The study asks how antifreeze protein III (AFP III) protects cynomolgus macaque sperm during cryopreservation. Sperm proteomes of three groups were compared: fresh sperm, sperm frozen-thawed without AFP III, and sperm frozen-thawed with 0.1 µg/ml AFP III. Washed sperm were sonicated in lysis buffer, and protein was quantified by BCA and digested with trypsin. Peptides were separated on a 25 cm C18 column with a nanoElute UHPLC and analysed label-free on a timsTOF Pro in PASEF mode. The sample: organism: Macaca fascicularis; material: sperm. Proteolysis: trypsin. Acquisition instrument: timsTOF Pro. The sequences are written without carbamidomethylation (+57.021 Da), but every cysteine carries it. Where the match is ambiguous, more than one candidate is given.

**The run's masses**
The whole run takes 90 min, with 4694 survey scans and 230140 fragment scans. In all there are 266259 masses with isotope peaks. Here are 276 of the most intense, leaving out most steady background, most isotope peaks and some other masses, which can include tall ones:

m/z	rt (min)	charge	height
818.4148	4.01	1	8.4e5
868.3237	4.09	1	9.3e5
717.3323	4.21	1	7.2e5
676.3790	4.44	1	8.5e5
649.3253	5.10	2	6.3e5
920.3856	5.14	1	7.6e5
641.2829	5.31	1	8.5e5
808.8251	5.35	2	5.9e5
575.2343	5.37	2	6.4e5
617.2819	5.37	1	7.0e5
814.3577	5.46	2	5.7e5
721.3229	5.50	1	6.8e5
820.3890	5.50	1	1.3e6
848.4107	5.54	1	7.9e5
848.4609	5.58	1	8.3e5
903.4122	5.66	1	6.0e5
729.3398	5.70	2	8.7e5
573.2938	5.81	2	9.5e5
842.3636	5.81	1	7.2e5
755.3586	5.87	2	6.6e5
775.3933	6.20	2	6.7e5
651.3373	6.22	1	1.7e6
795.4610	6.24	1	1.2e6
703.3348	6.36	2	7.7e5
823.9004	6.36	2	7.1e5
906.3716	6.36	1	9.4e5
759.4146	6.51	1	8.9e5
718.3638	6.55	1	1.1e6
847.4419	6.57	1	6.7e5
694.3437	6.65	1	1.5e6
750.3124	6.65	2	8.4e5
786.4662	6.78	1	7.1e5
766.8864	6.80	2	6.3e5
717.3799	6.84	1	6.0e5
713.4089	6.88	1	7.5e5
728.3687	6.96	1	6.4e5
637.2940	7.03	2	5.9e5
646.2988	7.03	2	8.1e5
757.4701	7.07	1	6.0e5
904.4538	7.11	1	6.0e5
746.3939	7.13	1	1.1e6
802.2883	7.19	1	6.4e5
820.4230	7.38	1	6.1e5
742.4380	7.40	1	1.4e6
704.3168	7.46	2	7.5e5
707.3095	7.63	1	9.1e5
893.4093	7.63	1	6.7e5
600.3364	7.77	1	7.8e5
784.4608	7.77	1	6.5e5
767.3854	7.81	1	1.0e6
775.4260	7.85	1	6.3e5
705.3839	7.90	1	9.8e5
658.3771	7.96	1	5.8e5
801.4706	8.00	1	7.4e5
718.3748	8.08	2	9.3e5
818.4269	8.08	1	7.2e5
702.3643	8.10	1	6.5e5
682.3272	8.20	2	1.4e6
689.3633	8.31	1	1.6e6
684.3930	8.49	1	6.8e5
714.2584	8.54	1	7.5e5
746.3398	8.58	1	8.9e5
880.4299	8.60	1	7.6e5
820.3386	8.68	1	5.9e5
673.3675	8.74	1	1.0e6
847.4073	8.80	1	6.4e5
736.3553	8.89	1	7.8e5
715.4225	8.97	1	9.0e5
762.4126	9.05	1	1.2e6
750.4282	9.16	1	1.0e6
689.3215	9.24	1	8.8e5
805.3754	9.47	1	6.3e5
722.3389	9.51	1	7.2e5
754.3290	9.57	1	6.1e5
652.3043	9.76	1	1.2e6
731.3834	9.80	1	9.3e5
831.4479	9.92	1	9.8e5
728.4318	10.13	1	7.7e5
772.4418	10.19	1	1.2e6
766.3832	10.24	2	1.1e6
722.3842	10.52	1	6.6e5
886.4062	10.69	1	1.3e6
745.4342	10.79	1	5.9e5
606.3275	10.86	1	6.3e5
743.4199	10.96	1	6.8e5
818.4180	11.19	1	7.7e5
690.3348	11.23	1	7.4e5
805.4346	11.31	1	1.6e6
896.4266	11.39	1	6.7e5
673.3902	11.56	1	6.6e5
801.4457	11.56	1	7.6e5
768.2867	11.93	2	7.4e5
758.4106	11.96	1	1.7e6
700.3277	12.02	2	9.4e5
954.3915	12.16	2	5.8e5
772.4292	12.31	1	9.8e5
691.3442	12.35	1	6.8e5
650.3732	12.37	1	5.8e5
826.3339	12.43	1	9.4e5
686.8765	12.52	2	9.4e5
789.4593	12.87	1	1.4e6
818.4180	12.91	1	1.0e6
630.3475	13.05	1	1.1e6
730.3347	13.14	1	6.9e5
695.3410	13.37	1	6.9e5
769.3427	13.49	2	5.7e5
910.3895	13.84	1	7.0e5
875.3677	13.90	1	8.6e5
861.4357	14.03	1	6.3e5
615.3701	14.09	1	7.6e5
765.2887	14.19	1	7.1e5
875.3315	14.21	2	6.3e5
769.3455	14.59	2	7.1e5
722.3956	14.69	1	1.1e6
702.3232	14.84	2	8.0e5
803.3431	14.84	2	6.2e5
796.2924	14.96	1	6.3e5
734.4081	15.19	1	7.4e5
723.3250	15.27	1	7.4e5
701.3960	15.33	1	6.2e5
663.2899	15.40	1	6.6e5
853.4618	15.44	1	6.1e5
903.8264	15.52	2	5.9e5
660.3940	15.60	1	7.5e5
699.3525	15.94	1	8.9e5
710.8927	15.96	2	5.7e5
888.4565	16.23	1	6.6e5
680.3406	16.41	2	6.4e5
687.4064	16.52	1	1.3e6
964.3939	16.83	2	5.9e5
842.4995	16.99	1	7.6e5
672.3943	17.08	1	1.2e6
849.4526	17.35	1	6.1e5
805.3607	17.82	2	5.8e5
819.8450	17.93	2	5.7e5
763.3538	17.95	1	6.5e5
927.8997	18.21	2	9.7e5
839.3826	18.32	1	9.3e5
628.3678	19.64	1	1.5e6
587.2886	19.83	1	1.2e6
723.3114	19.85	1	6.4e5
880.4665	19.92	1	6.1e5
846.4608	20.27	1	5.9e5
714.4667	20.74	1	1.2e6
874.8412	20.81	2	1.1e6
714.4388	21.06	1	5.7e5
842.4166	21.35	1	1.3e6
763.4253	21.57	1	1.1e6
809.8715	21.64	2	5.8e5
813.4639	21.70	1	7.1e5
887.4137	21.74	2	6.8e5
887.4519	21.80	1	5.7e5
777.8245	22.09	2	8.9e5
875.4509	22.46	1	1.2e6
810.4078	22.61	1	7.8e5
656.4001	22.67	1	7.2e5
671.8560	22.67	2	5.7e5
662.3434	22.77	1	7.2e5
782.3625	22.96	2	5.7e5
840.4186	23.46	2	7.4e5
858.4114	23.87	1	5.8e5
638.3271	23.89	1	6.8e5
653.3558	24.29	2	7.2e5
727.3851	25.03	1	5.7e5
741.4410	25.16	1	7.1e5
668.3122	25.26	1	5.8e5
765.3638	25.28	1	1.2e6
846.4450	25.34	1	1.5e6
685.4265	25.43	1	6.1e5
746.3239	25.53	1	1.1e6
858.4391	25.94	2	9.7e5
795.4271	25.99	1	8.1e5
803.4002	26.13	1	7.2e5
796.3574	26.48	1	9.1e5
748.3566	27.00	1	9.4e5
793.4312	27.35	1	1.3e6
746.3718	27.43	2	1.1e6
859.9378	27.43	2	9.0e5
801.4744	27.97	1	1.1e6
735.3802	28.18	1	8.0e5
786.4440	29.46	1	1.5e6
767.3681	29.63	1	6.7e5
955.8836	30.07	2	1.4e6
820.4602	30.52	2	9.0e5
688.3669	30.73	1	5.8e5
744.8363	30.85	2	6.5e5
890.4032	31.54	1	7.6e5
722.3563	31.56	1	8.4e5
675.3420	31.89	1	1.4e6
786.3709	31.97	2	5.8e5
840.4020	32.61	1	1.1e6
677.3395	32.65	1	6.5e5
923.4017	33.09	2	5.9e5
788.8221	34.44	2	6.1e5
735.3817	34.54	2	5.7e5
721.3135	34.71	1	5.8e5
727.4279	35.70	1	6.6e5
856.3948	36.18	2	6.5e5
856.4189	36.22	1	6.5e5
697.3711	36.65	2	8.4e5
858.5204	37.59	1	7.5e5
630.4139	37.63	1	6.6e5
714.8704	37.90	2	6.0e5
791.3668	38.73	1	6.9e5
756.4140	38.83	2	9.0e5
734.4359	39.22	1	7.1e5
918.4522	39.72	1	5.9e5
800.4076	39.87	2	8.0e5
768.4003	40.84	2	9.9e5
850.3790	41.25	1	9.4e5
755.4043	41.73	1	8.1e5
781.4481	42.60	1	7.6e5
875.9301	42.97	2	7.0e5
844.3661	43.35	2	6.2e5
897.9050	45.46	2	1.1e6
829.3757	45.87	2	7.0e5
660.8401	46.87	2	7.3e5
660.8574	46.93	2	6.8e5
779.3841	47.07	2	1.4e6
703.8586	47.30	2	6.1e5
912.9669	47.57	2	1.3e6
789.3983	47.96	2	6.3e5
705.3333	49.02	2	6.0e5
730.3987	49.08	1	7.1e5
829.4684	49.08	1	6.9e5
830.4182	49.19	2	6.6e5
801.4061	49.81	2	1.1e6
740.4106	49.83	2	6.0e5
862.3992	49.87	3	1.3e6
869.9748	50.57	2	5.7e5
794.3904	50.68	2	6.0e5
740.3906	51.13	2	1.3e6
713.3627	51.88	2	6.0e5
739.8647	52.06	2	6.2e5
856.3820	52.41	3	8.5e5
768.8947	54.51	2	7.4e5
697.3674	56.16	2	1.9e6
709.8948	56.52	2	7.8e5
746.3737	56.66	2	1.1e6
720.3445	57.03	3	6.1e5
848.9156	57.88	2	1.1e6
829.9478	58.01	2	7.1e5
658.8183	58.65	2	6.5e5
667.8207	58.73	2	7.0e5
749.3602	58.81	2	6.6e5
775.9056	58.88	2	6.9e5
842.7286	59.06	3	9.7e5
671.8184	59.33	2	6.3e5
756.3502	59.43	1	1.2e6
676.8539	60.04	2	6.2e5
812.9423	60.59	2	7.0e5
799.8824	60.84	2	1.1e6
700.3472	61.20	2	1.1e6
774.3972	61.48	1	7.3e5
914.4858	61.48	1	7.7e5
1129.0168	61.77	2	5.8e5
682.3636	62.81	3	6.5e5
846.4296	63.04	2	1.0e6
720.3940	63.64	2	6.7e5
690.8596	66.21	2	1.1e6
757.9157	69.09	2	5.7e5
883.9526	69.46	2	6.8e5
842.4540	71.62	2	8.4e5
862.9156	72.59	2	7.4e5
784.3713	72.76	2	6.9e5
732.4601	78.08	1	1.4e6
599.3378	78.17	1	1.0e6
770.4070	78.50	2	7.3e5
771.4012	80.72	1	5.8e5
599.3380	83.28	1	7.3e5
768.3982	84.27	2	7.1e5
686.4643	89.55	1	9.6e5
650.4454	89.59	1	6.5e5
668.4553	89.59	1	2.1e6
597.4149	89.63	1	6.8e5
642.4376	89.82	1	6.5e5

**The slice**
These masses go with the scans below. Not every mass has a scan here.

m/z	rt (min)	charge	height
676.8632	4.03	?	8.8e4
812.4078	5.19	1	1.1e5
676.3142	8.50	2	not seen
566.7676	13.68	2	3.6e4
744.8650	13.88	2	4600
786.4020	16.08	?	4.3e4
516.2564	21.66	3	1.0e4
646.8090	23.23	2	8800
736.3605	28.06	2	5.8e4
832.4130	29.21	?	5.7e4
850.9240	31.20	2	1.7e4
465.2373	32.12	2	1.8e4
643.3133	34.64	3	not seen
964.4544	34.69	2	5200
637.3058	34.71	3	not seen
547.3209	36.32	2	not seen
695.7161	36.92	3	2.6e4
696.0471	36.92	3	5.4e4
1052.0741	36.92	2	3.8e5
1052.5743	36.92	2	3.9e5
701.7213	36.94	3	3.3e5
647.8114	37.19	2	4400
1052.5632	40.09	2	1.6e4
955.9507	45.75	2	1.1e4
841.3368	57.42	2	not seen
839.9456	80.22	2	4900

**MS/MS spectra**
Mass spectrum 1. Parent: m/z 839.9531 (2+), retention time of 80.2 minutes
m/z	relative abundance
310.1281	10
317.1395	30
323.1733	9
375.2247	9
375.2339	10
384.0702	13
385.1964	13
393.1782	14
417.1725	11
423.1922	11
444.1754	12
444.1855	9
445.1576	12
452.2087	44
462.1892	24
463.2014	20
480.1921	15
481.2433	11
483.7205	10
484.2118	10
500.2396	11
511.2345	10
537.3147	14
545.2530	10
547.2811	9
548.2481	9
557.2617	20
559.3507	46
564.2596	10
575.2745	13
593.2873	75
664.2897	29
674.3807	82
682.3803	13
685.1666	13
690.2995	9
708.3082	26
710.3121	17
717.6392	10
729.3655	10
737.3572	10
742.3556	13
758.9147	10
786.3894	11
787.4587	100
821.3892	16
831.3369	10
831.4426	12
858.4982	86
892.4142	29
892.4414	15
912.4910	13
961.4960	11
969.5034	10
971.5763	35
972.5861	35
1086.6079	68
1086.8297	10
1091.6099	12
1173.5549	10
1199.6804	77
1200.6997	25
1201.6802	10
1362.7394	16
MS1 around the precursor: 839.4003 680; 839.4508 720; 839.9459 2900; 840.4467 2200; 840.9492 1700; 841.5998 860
What each peak is:
m/z 317.1395: b4
m/z 375.2339: y3
m/z 462.1892: b5-H2O
m/z 559.3507: y5
m/z 575.2745: b6-H2O
m/z 593.2873: b6
m/z 674.3807: y6
m/z 690.2995: b7-H2O
m/z 708.3082: b7
m/z 758.9147: y14-H2O^2
m/z 787.4587: y7
m/z 821.3892: b8
m/z 831.4426: precursor-NH3^2
m/z 858.4982: y8
m/z 892.4414: b9
m/z 971.5763: y9
m/z 972.5861: y9 iso1
m/z 1086.6079: y10
m/z 1173.5549: b12-H2O
m/z 1199.6804: y11
m/z 1362.7394: y12
Call: GSTAYLDIALDALSIR (prob. 0.90)

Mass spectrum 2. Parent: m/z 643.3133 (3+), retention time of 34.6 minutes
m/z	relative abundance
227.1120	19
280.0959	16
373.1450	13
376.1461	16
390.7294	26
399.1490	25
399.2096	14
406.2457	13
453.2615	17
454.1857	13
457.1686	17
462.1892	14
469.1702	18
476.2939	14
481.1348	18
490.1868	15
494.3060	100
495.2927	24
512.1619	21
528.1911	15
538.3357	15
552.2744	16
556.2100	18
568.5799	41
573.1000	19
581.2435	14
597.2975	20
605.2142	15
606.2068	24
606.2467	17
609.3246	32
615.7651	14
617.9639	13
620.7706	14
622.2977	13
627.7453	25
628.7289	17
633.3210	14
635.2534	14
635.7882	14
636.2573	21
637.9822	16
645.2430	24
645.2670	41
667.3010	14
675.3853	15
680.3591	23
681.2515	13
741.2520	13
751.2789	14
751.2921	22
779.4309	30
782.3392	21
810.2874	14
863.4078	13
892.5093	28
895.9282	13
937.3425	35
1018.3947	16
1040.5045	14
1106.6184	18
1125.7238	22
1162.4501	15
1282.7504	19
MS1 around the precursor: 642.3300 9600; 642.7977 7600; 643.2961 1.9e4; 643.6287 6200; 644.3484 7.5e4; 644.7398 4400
What each peak is:
m/z 476.2939: y4-H2O
m/z 490.1868: b4-H2O
m/z 494.3060: y4
m/z 605.2142: b5-H2O
m/z 606.2068: b5-NH3
m/z 609.3246: y5
m/z 680.3591: y6
m/z 751.2921: b6
m/z 779.4309: y7
m/z 892.5093: y8
m/z 937.3425: b8
m/z 1018.3947: b9-H2O
m/z 1106.6184: y10
Call: QESYDQADVLVADPHLK (prob. 0.99)

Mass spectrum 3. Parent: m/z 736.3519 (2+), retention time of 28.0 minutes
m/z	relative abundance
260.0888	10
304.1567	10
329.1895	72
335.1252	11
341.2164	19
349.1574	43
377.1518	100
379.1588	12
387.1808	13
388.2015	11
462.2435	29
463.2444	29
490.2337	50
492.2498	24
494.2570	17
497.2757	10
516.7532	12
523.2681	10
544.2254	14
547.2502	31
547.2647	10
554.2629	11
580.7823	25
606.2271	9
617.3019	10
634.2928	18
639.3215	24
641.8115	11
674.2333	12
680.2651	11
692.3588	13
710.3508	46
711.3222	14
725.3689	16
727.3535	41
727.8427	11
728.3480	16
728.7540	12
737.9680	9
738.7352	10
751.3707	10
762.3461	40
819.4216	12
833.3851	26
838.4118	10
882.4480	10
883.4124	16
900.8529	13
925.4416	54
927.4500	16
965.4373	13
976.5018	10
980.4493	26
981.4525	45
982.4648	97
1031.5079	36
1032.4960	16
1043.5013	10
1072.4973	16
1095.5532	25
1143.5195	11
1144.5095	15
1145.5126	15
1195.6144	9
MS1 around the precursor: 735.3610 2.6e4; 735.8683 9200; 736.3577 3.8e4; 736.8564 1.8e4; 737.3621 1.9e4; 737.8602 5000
What each peak is:
m/z 329.1895: y3
m/z 349.1574: a4
m/z 377.1518: b4
m/z 462.2435: a5
m/z 490.2337: b5
m/z 492.2498: y4
m/z 547.2647: b6
m/z 634.2928: b7
m/z 639.3215: y5
m/z 710.3508: y6
m/z 727.3535: precursor-H2O^2
m/z 727.8427: precursor-NH3^2
m/z 728.3480: precursor-NH3^2 iso1
m/z 762.3461: b8
m/z 833.3851: b9
m/z 838.4118: y7
m/z 925.4416: y8
m/z 965.4373: y9-NH3
m/z 980.4493: b10
m/z 982.4648: y9
m/z 1095.5532: y10
m/z 1143.5195: b11
Call: (pyro)-QAGHLGSQAFYPGR (prob. 0.99)

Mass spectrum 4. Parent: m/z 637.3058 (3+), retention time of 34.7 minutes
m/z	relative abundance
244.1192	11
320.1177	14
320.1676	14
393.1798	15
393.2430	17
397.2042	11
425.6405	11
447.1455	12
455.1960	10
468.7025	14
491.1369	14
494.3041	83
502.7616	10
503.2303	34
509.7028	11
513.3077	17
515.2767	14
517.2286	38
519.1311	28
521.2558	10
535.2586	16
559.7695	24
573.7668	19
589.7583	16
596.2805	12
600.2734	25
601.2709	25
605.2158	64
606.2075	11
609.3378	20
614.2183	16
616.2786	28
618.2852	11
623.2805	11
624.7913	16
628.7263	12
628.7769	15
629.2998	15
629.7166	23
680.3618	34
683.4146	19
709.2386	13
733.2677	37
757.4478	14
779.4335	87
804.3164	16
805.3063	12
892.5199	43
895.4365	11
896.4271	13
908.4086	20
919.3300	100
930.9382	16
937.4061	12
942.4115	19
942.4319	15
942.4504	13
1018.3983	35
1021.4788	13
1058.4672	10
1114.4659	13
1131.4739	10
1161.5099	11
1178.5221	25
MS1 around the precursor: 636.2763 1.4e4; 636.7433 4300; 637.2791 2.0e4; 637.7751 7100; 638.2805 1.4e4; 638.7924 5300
Against scan 2, this peptide measures about 18.02 Da lighter. Shared peaks include scan 2's y4, y5, y6, y7 and y8. Shifted by that mass: that scan's b8 to 919.3300.
What each peak is:
m/z 494.3041: y4
m/z 605.2158: b5-H2O
m/z 606.2075: b5-NH3
m/z 609.3378: y5
m/z 680.3618: y6
m/z 733.2677: b6-H2O
m/z 779.4335: y7
m/z 804.3164: b7-H2O
m/z 805.3063: b7-NH3
m/z 892.5199: y8
m/z 919.3300: b8
m/z 1018.3983: b9
m/z 1114.4659: b10-NH3
m/z 1131.4739: b10
Call: QESYDQAD(-h2o)VLVADPHLK (prob. 0.80)

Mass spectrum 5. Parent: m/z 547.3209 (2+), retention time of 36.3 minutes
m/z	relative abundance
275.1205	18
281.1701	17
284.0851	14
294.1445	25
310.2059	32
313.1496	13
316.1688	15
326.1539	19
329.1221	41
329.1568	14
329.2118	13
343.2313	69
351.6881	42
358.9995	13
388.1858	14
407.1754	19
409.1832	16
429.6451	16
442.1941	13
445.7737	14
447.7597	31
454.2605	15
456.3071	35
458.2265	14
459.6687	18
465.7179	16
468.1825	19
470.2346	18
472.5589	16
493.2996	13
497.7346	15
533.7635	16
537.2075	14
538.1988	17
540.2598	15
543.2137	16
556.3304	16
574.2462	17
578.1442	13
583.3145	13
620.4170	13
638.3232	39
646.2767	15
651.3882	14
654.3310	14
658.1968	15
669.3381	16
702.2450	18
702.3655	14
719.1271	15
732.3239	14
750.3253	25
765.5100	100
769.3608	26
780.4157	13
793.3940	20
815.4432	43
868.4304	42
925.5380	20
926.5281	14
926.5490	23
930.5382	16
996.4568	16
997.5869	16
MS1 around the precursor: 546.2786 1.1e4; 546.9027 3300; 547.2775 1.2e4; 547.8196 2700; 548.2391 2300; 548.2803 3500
What each peak is:
m/z 329.1221: b3
m/z 343.2313: y3
m/z 456.3071: y4
m/z 638.3232: b6
m/z 765.5100: y7
m/z 925.5380: y8
m/z 926.5490: y8 iso1
Call: PACPLVLPVK (prob. 0.65)

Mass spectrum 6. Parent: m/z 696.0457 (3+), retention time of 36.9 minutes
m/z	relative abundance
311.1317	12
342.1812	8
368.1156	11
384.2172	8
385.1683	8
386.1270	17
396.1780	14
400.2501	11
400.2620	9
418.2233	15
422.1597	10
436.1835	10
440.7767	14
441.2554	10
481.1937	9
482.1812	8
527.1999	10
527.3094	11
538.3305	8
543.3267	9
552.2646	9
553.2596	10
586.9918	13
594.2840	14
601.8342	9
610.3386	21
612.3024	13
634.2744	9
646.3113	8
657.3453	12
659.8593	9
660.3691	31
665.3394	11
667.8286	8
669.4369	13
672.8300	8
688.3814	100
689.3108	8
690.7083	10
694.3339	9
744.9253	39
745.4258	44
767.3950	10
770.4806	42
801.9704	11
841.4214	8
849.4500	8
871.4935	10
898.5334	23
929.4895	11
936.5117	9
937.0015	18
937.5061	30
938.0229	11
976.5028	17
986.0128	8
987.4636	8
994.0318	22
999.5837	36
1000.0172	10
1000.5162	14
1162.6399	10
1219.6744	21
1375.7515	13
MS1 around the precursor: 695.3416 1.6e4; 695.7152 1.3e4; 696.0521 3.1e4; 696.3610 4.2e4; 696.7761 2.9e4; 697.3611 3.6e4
What each peak is:
m/z 311.1317: b3
m/z 385.1683: internal N(-nh3)SSL
m/z 386.1270: internal NN(-nh3)SS
m/z 400.2501: y4
m/z 441.2554: y8-NH3^2
m/z 601.8342: y11-NH3^2
m/z 610.3386: y11^2
m/z 659.8593: y12^2
m/z 669.4369: y6
m/z 688.3814: y13^2
m/z 694.3339: b7-NH3
m/z 744.9253: y14^2
m/z 745.4258: y14^2 iso1
m/z 770.4806: y7
m/z 849.4500: b9-H2O
m/z 898.5334: y8
m/z 937.0015: y18^2
m/z 937.5061: y18^2 iso1
m/z 994.0318: y19^2
m/z 999.5837: y9
m/z 1162.6399: y10
m/z 1219.6744: y11
m/z 1375.7515: y13
Call: VNN(-nh3)SSLIGVGYTQTLRPGVK (prob. 0.70)

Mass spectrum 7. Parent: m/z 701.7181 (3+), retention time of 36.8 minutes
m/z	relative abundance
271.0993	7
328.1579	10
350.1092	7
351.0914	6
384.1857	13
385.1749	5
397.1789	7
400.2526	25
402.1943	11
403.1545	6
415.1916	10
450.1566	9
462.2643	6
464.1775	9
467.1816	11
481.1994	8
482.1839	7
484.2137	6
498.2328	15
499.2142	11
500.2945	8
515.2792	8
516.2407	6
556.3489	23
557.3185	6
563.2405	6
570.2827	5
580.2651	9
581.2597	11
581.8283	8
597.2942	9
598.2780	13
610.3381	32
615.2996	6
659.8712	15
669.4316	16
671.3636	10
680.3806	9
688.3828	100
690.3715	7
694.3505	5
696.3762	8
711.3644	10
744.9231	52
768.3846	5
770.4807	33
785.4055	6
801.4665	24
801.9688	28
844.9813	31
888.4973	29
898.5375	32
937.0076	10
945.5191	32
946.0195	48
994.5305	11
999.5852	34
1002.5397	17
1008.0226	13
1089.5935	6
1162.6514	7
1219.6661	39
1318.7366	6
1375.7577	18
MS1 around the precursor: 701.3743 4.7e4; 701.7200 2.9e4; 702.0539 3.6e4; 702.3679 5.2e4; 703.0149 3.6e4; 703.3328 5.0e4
What each peak is:
m/z 328.1579: b3
m/z 397.1789: b4-H2O
m/z 400.2526: y4
m/z 402.1943: internal NSSL
m/z 403.1545: internal NNSS
m/z 415.1916: b4
m/z 484.2137: b5-H2O
m/z 500.2945: y9^2
m/z 556.3489: y5
m/z 581.8283: y10^2
m/z 597.2942: b6-H2O
m/z 598.2780: b6-NH3
m/z 610.3381: y11^2
m/z 615.2996: b6
m/z 659.8712: y12^2
m/z 669.4316: y6
m/z 688.3828: y13^2
m/z 711.3644: b7-NH3
m/z 744.9231: y14^2
m/z 768.3846: b8-NH3
m/z 770.4807: y7
m/z 785.4055: b8
m/z 801.4665: y15^2
m/z 801.9688: y15^2 iso1
m/z 844.9813: y16^2
m/z 888.4973: y17^2
m/z 898.5375: y8
m/z 937.0076: y18-NH3^2
m/z 945.5191: y18^2
m/z 946.0195: y18^2 iso1
m/z 999.5852: y9
m/z 1002.5397: y19^2
m/z 1162.6514: y10
m/z 1219.6661: y11
m/z 1318.7366: y12
m/z 1375.7577: y13
Call: VNNSSLIGVGYTQTLRPGVK (prob. 0.99)

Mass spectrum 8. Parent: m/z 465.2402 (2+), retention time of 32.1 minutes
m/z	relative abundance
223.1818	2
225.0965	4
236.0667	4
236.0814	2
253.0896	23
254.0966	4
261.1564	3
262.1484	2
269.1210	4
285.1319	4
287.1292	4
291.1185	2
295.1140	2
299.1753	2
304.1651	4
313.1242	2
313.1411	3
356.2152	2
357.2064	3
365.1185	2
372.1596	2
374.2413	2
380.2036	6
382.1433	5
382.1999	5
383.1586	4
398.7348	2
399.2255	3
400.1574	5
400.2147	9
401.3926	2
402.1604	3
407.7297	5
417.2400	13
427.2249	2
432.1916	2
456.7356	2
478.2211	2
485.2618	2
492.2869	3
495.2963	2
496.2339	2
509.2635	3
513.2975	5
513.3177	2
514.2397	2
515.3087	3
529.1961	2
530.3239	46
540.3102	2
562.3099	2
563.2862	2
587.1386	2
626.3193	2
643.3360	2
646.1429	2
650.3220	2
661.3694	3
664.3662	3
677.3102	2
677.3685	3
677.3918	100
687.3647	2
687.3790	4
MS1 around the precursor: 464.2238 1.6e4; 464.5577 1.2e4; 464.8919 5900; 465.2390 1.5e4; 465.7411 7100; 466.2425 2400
What each peak is:
m/z 225.0965: a2
m/z 253.0896: b2
m/z 261.1564: internal FL
m/z 285.1319: internal HF
m/z 287.1292: y2-NH3
m/z 304.1651: y2
m/z 356.2152: internal LLE
m/z 372.1596: a3
m/z 374.2413: internal FLL
m/z 382.1433: b3-H2O
m/z 399.2255: y3-H2O
m/z 400.1574: b3
m/z 400.2147: y3-NH3
m/z 407.7297: y6^2
m/z 417.2400: y3
m/z 456.7356: precursor-NH3^2
m/z 513.2975: y4-NH3
m/z 530.3239: y4
m/z 626.3193: b5
m/z 677.3918: y5
Call: DHFLLER (prob. 0.98)

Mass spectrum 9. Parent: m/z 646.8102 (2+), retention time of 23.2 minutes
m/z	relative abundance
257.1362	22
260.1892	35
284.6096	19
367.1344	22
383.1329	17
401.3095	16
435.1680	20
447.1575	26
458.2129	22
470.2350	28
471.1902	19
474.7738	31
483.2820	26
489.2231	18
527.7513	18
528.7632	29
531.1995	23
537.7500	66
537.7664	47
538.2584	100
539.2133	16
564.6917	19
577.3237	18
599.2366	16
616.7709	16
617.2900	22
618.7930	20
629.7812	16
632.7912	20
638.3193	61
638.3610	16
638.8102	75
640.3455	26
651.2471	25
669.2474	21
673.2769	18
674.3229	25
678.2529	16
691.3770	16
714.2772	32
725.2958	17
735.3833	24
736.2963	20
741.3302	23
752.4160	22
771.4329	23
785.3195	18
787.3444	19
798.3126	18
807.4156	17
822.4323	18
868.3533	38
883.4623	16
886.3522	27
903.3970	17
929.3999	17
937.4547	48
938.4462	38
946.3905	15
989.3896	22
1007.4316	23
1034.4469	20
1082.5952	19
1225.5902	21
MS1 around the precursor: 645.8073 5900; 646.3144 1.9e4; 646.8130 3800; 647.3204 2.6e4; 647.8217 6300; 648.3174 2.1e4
What each peak is:
m/z 284.6096: b5-NH3^2
m/z 367.1344: internal HDN
m/z 435.1680: b8-NH3^2
m/z 471.1902: b4
m/z 528.7632: y9-H2O^2
m/z 537.7664: y9^2
m/z 691.3770: y6-NH3
m/z 714.2772: b6
m/z 785.3195: b7
m/z 822.4323: y7
m/z 868.3533: b8-H2O
m/z 886.3522: b8
m/z 937.4547: y8
Call: AFHDNEATFLK (prob. 0.99)

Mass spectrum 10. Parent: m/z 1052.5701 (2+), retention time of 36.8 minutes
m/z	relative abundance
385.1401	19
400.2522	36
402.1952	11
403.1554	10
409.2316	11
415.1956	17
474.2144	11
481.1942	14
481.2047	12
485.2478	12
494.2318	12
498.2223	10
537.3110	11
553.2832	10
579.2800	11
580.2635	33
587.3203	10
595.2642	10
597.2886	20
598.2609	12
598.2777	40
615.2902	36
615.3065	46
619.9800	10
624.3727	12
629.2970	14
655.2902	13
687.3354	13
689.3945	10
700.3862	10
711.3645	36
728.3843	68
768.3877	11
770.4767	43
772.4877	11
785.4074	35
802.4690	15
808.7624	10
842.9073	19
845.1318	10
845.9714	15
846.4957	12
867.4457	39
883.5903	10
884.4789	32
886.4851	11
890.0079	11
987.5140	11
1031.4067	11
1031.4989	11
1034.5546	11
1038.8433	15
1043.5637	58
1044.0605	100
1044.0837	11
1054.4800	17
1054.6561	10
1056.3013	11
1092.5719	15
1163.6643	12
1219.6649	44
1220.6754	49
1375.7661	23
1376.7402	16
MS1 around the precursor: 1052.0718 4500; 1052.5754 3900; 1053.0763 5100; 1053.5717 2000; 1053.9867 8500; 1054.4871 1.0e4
What each peak is:
m/z 400.2522: y4
m/z 402.1952: internal NSSL
m/z 403.1554: internal NNSS
m/z 415.1956: b4
m/z 597.2886: b6-H2O
m/z 598.2777: b6-NH3
m/z 615.3065: b6
m/z 711.3645: b7-NH3
m/z 728.3843: b7
m/z 768.3877: b8-NH3
m/z 770.4767: y7
m/z 785.4074: b8
m/z 867.4457: b9-NH3
m/z 884.4789: b9
m/z 1043.5637: precursor-NH3^2
m/z 1044.0605: precursor-NH3^2 iso1
m/z 1219.6649: y11
m/z 1220.6754: y11 iso1
m/z 1375.7661: y13
Call: VNNSSLIGVGYTQTLRPGVK as its M+1 isotope (prob. 0.75)

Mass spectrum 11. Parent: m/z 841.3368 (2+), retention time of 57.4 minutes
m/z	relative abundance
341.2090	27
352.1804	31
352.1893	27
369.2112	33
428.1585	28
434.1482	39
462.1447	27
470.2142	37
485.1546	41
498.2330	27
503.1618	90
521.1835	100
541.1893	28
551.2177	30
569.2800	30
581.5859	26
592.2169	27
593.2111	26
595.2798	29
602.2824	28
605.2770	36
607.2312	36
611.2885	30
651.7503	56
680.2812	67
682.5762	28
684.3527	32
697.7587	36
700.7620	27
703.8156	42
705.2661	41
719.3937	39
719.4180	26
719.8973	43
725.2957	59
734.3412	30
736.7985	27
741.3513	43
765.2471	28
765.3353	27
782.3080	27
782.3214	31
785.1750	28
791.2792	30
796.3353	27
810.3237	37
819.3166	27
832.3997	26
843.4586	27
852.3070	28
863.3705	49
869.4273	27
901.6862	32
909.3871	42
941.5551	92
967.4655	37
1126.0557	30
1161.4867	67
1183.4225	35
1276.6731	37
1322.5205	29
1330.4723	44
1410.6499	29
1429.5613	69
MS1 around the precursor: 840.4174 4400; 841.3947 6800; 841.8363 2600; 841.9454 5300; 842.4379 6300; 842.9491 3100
What each peak is:
m/z 352.1893: y3
m/z 434.1482: b5
m/z 503.1618: b6-H2O
m/z 521.1835: b6
m/z 705.2661: b8
m/z 819.3166: b9
m/z 863.3705: y7
m/z 1161.4867: y10
m/z 1183.4225: b12
m/z 1330.4723: b13
m/z 1429.5613: b14
Call: SDSSGSPSNCFGFVAY (prob. 0.85)

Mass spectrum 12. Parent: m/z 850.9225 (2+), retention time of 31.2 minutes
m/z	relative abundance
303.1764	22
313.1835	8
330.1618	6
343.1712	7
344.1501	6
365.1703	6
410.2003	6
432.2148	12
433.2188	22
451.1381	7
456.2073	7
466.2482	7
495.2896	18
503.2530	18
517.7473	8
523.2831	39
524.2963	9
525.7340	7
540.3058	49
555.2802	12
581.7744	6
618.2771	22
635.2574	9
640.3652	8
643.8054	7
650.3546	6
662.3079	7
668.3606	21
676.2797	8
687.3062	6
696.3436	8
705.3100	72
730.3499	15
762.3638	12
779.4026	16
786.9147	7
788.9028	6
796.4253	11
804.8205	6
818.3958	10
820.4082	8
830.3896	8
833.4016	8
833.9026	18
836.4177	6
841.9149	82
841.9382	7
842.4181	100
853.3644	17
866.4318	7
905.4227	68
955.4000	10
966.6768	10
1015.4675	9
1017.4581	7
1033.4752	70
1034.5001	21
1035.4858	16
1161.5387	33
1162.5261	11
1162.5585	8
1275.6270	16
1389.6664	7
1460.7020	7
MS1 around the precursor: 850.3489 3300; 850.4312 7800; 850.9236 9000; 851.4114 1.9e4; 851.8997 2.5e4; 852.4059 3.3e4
What each peak is:
m/z 303.1764: y2
m/z 313.1835: b3
m/z 344.1501: internal QQS
m/z 410.2003: b4-NH3
m/z 432.2148: y3
m/z 503.2530: y4
m/z 523.2831: b5-NH3
m/z 540.3058: b5
m/z 618.2771: y5
m/z 650.3546: b6-H2O
m/z 668.3606: b6
m/z 687.3062: y6-H2O
m/z 705.3100: y6
m/z 730.3499: y13^2
m/z 779.4026: b7-NH3
m/z 796.4253: b7
m/z 818.3958: y7
m/z 841.9149: precursor-H2O^2
m/z 842.4181: precursor-NH3^2
m/z 866.4318: b8-NH3
m/z 905.4227: y8
m/z 1015.4675: y9-H2O
m/z 1033.4752: y9
m/z 1161.5387: y10
Call: QIANLQQSISDAEQR (prob. 0.99)

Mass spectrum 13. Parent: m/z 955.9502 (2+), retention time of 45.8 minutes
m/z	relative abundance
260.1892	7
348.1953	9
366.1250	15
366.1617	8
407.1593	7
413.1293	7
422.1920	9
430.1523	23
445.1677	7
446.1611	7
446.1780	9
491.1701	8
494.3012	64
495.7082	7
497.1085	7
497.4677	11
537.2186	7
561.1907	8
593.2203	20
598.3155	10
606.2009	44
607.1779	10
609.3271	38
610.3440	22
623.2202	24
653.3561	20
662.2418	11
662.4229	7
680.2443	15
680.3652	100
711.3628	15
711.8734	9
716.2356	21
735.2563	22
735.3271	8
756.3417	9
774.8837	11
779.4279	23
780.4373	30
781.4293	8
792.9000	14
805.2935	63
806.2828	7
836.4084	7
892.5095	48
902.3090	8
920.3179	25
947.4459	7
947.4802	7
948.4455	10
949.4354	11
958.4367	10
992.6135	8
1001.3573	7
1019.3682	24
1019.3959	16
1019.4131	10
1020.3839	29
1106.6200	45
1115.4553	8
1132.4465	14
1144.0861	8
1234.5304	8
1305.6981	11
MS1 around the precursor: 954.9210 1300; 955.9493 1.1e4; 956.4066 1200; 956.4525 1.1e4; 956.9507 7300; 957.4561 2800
Relative to scan 2, this peptide measures about 17.03 Da lighter. Recurring here: that scan's y4, y5, y6, y7, y8 and y10. Shifted by that mass: scan 2's b8 to 920.3179.
What each peak is:
m/z 260.1892: y2
m/z 366.1250: internal SYD
m/z 430.1523: internal DQAD
m/z 491.1701: b4
m/z 494.3012: y4
m/z 606.2009: b5
m/z 609.3271: y5
m/z 653.3561: y12^2
m/z 680.3652: y6
m/z 716.2356: b6-H2O
m/z 779.4279: y7
m/z 805.2935: b7
m/z 892.5095: y8
m/z 902.3090: b8-H2O
m/z 920.3179: b8
m/z 947.4459: precursor-NH3^2
m/z 1001.3573: b9-H2O
m/z 1019.3959: b9
m/z 1106.6200: y10
m/z 1115.4553: b10-NH3
m/z 1132.4465: b10
m/z 1305.6981: y12
Call: (pyro)-QESYDQADVLVADPHLK (prob. 0.99)

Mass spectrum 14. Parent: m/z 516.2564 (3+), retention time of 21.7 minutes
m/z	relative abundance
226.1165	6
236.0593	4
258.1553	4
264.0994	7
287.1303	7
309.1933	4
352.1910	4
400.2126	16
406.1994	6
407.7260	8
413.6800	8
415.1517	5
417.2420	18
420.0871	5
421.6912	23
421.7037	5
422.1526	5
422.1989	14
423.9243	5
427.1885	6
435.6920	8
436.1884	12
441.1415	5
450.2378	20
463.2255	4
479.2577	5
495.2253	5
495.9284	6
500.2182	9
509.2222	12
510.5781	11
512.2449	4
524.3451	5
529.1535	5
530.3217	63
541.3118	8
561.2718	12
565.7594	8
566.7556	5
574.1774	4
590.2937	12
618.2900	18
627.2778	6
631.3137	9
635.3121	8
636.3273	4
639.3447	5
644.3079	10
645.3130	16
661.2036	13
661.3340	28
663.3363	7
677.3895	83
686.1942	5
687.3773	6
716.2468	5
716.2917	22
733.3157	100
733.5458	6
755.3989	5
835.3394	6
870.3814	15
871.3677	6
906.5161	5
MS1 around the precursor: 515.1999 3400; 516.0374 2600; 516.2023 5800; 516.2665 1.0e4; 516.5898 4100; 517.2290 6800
Against scan 8, this peptide measures about 617.28 Da heavier. Shared peaks include scan 8's y3, y4, y5 and y6^2. Shifted by that mass: scan 8's b2 to 870.3814 (b7 here).
What each peak is:
m/z 258.1553: a2
m/z 287.1303: y2-NH3
m/z 400.2126: y3-NH3
m/z 407.7260: y6^2
m/z 417.2420: y3
m/z 435.6920: b7^2
m/z 500.2182: b8-H2O^2
m/z 509.2222: b8^2
m/z 510.5781: precursor-NH3^3
m/z 530.3217: y4
m/z 561.2718: b4
m/z 565.7594: b9^2
m/z 590.2937: a5
m/z 618.2900: b5
m/z 631.3137: y10^2
m/z 677.3895: y5
m/z 716.2917: b6-NH3
m/z 733.3157: b6
m/z 870.3814: b7
Call: REFQGDHFLLER (prob. 0.99)

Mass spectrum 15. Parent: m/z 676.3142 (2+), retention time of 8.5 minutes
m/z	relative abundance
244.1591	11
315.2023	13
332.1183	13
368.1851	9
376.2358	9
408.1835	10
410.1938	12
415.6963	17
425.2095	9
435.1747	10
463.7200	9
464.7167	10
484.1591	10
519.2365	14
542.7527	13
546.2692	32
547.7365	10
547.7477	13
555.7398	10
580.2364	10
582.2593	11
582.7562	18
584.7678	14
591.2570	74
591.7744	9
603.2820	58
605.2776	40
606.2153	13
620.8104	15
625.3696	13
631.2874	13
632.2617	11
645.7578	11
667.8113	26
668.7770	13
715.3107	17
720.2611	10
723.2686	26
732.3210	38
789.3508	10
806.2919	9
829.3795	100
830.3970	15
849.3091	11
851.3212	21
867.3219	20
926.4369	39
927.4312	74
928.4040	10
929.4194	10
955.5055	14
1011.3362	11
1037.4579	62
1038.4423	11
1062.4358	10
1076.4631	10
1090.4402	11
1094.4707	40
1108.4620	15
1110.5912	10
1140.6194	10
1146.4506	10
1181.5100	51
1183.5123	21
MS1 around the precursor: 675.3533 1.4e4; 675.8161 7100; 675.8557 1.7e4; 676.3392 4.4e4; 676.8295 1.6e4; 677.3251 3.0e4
What each peak is:
m/z 244.1591: y2
m/z 315.2023: y3
m/z 408.1835: b5-H2O
m/z 463.7200: y9^2
m/z 519.2365: y10^2
m/z 546.2692: y5
m/z 547.7477: y11^2
m/z 582.2593: y12-H2O^2
m/z 582.7562: y12-NH3^2
m/z 591.2570: y12^2
m/z 603.2820: y6
m/z 667.8113: precursor-NH3^2
m/z 715.3107: y7-NH3
m/z 732.3210: y7
m/z 789.3508: b9-NH3
m/z 829.3795: y8
m/z 926.4369: y9
m/z 1037.4579: y10
m/z 1076.4631: y11-H2O
m/z 1090.4402: b12-H2O
m/z 1094.4707: y11
m/z 1108.4620: b12
m/z 1181.5100: y12
Call: GISGQ(-nh3)PPEGCAAPK (prob. 0.75)

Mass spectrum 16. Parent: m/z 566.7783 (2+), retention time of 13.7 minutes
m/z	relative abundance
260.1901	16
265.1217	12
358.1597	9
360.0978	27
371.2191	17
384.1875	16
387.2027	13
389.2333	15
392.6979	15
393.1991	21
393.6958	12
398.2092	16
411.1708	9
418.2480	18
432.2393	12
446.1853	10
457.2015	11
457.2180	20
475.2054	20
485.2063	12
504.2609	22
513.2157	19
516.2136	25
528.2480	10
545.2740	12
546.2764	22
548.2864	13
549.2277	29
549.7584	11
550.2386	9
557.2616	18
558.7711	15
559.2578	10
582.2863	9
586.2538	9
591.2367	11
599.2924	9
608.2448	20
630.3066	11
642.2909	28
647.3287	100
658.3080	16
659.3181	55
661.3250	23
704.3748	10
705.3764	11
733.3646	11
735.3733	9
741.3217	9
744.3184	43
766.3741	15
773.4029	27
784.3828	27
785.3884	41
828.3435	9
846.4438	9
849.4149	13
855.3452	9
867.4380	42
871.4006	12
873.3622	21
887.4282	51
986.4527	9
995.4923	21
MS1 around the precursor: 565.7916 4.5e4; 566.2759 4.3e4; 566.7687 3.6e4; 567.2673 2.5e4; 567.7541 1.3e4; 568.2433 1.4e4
What each peak is:
m/z 389.2333: y3
m/z 411.1708: b3-H2O
m/z 504.2609: y4
m/z 516.2136: b4
m/z 704.3748: y6
m/z 744.3184: b6
m/z 855.3452: b7-H2O
m/z 867.4380: y7
m/z 873.3622: b7
m/z 986.4527: b8
m/z 995.4923: y8
Call: HQYSIDELK (prob. 0.99)

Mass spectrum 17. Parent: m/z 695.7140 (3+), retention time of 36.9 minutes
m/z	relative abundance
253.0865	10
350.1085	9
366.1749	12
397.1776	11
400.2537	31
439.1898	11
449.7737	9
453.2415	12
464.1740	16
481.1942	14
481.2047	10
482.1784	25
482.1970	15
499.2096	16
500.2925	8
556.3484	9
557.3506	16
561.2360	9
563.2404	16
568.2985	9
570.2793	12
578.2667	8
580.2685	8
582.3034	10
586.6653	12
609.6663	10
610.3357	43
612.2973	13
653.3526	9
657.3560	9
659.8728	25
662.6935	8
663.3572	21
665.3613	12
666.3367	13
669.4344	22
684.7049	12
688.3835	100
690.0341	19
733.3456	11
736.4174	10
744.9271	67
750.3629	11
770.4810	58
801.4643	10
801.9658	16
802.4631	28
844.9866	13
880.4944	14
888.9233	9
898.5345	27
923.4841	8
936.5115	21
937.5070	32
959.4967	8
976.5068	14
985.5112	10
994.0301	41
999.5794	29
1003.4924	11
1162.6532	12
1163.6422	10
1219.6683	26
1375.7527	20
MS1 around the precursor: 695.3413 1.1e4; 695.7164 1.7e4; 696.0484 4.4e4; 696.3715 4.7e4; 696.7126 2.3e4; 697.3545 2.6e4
Relative to scan 7, the neutral mass is about 18.01 Da lighter. Recurring here: scan 7's y11, y11^2, y12^2, y13, y13^2, y14^2, y15^2 and y16^2. Shifted by that mass, divided by the ion's charge: scan 7's b4 to 397.1776, y18^2 to 936.5115.
What each peak is:
m/z 397.1776: b4
m/z 400.2537: y4
m/z 449.7737: y8^2
m/z 500.2925: y9^2
m/z 556.3484: y5
m/z 580.2685: b6-NH3
m/z 586.6653: y17^3
m/z 610.3357: y11^2
m/z 659.8728: y12^2
m/z 662.6935: y19^3
m/z 669.4344: y6
m/z 688.3835: y13^2
m/z 690.0341: precursor-NH3^3
m/z 736.4174: y14-NH3^2
m/z 744.9271: y14^2
m/z 750.3629: b8-NH3
m/z 770.4810: y7
m/z 801.4643: y15^2
m/z 801.9658: y15^2 iso1
m/z 802.4631: y15^2 iso2
m/z 844.9866: y16^2
m/z 898.5345: y8
m/z 923.4841: b10
m/z 936.5115: y18^2
m/z 999.5794: y9
m/z 1162.6532: y10
m/z 1219.6683: y11
m/z 1375.7527: y13
Call: VNNS(-h2o)SLIGVGYTQTLRPGVK (prob. 0.80) or VNNSS(-h2o)LIGVGYTQTLRPGVK (prob. 0.10)

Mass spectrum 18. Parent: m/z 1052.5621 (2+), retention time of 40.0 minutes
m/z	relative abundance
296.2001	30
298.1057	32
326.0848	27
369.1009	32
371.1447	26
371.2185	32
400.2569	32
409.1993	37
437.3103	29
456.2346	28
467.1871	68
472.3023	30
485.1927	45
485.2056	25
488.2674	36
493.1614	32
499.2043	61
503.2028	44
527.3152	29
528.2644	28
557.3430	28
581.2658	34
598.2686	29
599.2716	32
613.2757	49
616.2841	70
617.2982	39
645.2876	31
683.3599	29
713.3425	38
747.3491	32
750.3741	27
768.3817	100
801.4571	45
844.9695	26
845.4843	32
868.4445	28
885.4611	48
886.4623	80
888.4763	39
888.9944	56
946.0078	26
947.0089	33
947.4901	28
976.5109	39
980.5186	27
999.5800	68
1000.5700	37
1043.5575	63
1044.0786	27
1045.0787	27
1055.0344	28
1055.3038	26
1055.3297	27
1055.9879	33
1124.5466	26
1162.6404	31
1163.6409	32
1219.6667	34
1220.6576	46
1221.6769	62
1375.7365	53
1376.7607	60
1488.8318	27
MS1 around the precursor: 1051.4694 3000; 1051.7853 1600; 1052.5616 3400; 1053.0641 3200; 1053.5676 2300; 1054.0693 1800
Relative to scan 7, the neutral mass is about 0.98 Da heavier. Recurring here: that scan's y4, y9, y10, y11, y13, y15^2 and y16^2. Moved by the same mass, divided by the ion's charge: that scan's b6 to 616.2841, y18^2 to 946.0078.
What each peak is:
m/z 400.2569: y4
m/z 485.1927: b5-H2O
m/z 503.2028: b5
m/z 598.2686: b6-H2O
m/z 616.2841: b6
m/z 768.3817: b8-H2O
m/z 801.4571: y15^2
m/z 844.9695: y16^2
m/z 885.4611: b9
m/z 946.0078: y18^2
m/z 999.5800: y9
m/z 1043.5575: precursor-H2O^2
m/z 1162.6404: y10
m/z 1163.6409: y10 iso1
m/z 1219.6667: y11
m/z 1375.7365: y13
m/z 1488.8318: y14
Call: VNN(deam)SSLIGVGYTQTLRPGVK (prob. 0.85)

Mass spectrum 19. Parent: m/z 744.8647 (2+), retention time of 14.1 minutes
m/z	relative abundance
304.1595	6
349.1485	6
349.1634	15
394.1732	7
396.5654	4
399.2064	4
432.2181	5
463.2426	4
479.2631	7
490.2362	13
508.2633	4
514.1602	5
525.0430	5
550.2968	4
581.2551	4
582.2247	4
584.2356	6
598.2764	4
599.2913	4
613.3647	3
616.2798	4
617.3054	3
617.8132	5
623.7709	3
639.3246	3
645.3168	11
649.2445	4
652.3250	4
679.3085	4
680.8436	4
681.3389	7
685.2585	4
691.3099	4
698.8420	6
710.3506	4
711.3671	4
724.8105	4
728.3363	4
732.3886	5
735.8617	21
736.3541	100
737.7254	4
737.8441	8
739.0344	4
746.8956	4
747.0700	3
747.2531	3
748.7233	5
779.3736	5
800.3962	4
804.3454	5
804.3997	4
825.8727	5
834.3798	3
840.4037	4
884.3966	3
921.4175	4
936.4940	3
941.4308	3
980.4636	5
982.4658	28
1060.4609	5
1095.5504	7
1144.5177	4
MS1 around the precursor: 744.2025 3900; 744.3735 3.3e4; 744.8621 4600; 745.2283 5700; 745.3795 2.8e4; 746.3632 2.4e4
Relative to scan 3, the neutral mass is about 17.03 Da heavier. Recurring here: scan 3's y5, y6, y9 and y10. Moved by the same mass: scan 3's b8 to 779.3736.
What each peak is:
m/z 490.2362: b5-NH3
m/z 639.3246: y5
m/z 645.3168: y12^2
m/z 680.8436: y13^2
m/z 710.3506: y6
m/z 735.8617: precursor-H2O^2
m/z 736.3541: precursor-NH3^2
m/z 779.3736: b8
m/z 980.4636: b10-NH3
m/z 982.4658: y9
m/z 1095.5504: y10
Call: QAGHLGSQAFYPGR (prob. 0.90)

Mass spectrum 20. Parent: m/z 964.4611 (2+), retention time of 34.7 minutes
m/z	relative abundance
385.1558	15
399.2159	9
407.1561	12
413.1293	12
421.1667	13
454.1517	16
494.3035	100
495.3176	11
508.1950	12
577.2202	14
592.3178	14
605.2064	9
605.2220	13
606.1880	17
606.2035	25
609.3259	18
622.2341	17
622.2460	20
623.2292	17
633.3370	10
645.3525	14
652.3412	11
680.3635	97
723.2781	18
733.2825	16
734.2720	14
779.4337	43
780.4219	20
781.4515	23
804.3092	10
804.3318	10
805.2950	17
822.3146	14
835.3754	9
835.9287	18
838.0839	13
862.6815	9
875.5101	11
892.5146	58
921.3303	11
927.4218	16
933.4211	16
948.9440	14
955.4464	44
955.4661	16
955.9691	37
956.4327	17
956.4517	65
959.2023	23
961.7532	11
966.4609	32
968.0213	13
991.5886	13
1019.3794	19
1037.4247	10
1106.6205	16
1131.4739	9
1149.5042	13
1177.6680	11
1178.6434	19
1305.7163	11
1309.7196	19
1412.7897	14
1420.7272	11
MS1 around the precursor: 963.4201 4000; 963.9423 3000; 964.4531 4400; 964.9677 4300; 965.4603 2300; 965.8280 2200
Same neutral mass as scan 2, in a different charge state and at about the same time. The peaks in common include that scan's y4, y5, y6, y7, y8 and y10.
What each peak is:
m/z 494.3035: y4
m/z 508.1950: b4
m/z 592.3178: y5-NH3
m/z 605.2220: b5-H2O
m/z 606.2035: b5-NH3
m/z 609.3259: y5
m/z 623.2292: b5
m/z 680.3635: y6
m/z 733.2825: b6-H2O
m/z 734.2720: b6-NH3
m/z 779.4337: y7
m/z 804.3092: b7-H2O
m/z 805.2950: b7-NH3
m/z 822.3146: b7
m/z 835.9287: y15^2
m/z 875.5101: y8-NH3
m/z 892.5146: y8
m/z 955.4661: precursor-H2O^2
m/z 955.9691: precursor-NH3^2
m/z 991.5886: y9
m/z 1019.3794: b9-NH3
m/z 1106.6205: y10
m/z 1131.4739: b10-H2O
m/z 1149.5042: b10
m/z 1177.6680: y11
m/z 1305.7163: y12
m/z 1420.7272: y13
Call: QESYDQADVLVADPHLK (prob. 0.99)

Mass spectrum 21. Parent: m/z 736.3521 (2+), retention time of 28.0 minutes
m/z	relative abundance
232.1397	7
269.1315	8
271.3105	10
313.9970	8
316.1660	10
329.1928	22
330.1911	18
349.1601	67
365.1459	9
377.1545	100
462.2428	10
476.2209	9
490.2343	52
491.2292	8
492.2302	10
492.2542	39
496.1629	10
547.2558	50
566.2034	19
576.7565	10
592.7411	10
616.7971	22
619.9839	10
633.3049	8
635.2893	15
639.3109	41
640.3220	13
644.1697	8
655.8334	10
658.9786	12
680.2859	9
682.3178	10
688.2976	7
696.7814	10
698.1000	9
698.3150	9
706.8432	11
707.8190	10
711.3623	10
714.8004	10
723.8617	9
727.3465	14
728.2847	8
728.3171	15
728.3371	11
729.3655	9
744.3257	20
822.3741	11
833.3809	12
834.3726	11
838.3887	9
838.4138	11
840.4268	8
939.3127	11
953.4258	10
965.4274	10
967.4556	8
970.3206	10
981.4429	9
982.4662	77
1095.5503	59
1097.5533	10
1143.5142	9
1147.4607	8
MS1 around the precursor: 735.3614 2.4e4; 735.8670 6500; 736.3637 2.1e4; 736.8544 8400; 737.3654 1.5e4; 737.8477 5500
The same precursor as scan 3 and at about the same time. Shared peaks include scan 3's b9, b11, y3, y4, y5, y7, y9 and y10.
What each peak is:
m/z 232.1397: y2
m/z 329.1928: y3
m/z 349.1601: a4
m/z 377.1545: b4
m/z 462.2428: a5
m/z 490.2343: b5
m/z 492.2542: y4
m/z 547.2558: b6
m/z 639.3109: y5
m/z 727.3465: precursor-H2O^2
m/z 744.3257: b8-H2O
m/z 833.3809: b9
m/z 838.4138: y7
m/z 965.4274: y9-NH3
m/z 982.4662: y9
m/z 1095.5503: y10
m/z 1143.5142: b11
Call: (pyro)-QAGHLGSQAFYPGR (prob. 0.99)

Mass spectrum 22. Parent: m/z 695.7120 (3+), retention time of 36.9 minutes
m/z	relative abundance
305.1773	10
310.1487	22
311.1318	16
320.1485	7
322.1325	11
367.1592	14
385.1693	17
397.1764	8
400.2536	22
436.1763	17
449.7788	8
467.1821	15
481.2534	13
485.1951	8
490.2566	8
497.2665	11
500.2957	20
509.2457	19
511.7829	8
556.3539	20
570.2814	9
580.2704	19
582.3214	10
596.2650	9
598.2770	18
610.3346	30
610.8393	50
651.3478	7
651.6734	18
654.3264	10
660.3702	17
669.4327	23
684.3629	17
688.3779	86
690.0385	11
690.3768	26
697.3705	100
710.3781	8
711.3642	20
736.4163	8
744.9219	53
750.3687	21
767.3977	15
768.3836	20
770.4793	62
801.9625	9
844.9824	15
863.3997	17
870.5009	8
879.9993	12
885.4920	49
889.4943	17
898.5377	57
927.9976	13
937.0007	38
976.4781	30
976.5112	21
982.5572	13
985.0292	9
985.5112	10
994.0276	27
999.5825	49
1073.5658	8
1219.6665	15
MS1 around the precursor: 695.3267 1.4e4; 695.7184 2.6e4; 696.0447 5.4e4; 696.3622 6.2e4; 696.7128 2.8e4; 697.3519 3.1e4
Against scan 7, this peptide measures about 18.02 Da lighter. The peaks in common include that scan's y8, y9, y9^2, y11, y11^2, y13^2, y14^2 and y16^2. Moved by the same mass: that scan's b4 to 397.1764, b8 to 767.3977.
What each peak is:
m/z 310.1487: b3-H2O
m/z 311.1318: b3-NH3
m/z 397.1764: b4
m/z 400.2536: y4
m/z 449.7788: y8^2
m/z 467.1821: b5-NH3
m/z 500.2957: y9^2
m/z 556.3539: y5
m/z 580.2704: b6-NH3
m/z 610.3346: y11^2
m/z 651.3478: y12-NH3^2
m/z 669.4327: y6
m/z 688.3779: y13^2
m/z 690.0385: precursor-NH3^3
m/z 690.3768: precursor-NH3^3 iso1
m/z 710.3781: b7
m/z 736.4163: y14-NH3^2
m/z 744.9219: y14^2
m/z 750.3687: b8-NH3
m/z 767.3977: b8
m/z 770.4793: y7
m/z 844.9824: y16^2
m/z 898.5377: y8
m/z 927.9976: y18-NH3^2
m/z 982.5572: y9-NH3
m/z 985.0292: y19-NH3^2
m/z 999.5825: y9
m/z 1219.6665: y11
Call: VNNS(-h2o)SLIGVGYTQTLRPGVK (prob. 0.80) or VNNSS(-h2o)LIGVGYTQTLRPGVK (prob. 0.05)

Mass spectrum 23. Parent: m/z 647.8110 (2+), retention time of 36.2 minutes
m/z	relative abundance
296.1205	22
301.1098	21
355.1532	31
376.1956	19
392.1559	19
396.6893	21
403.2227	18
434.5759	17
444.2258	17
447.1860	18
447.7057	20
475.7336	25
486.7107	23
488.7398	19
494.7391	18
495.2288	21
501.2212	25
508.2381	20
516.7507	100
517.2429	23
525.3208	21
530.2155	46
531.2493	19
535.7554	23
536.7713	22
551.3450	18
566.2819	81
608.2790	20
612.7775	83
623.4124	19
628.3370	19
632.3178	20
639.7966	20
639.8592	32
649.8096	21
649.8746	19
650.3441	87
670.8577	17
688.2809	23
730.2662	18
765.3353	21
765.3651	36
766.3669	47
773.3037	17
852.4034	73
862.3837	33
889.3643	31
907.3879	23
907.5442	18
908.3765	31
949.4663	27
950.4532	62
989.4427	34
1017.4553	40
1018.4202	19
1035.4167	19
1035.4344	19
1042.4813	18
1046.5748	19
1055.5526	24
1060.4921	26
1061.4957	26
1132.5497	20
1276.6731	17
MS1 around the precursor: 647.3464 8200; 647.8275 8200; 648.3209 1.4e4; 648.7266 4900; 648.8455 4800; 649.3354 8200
What each peak is:
m/z 447.1860: internal PSDF
m/z 508.2381: y9-NH3^2
m/z 516.7507: y9^2
m/z 566.2819: y10^2
m/z 650.3441: y5
m/z 765.3651: y6
m/z 852.4034: y7
m/z 889.3643: b8-H2O
m/z 907.3879: b8
m/z 949.4663: y8
m/z 1018.4202: b9-NH3
m/z 1035.4344: b9
Call: YVT(-h2o)PSDFDQLK (prob. 0.90)

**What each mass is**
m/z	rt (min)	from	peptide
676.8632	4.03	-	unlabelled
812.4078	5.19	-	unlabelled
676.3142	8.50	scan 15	GISGQ(-nh3)PPEGCAAPK (uncertain)
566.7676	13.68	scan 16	HQYSIDELK
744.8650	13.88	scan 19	QAGHLGSQAFYPGR
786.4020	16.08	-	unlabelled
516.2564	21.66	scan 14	REFQGDHFLLER
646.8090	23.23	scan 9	AFHDNEATFLK
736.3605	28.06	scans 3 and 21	(pyro)-QAGHLGSQAFYPGR
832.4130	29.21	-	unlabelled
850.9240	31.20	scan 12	QIANLQQSISDAEQR
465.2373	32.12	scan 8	DHFLLER
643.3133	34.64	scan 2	QESYDQADVLVADPHLK
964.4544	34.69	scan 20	QESYDQADVLVADPHLK
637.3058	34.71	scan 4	QESYDQAD(-h2o)VLVADPHLK (uncertain)
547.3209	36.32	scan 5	PACPLVLPVK (uncertain)
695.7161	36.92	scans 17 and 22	VNNS(-h2o)SLIGVGYTQTLRPGVK (site uncertain)
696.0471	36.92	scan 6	VNN(-nh3)SSLIGVGYTQTLRPGVK (uncertain)
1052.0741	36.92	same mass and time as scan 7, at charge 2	VNNSSLIGVGYTQTLRPGVK
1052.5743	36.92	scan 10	VNNSSLIGVGYTQTLRPGVK as its M+1 isotope (uncertain)
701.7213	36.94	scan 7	VNNSSLIGVGYTQTLRPGVK
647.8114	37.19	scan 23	YVT(-h2o)PSDFDQLK
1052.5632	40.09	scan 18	VNN(deam)SSLIGVGYTQTLRPGVK
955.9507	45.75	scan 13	(pyro)-QESYDQADVLVADPHLK
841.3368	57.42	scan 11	SDSSGSPSNCFGFVAY
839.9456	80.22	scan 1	GSTAYLDIALDALSIR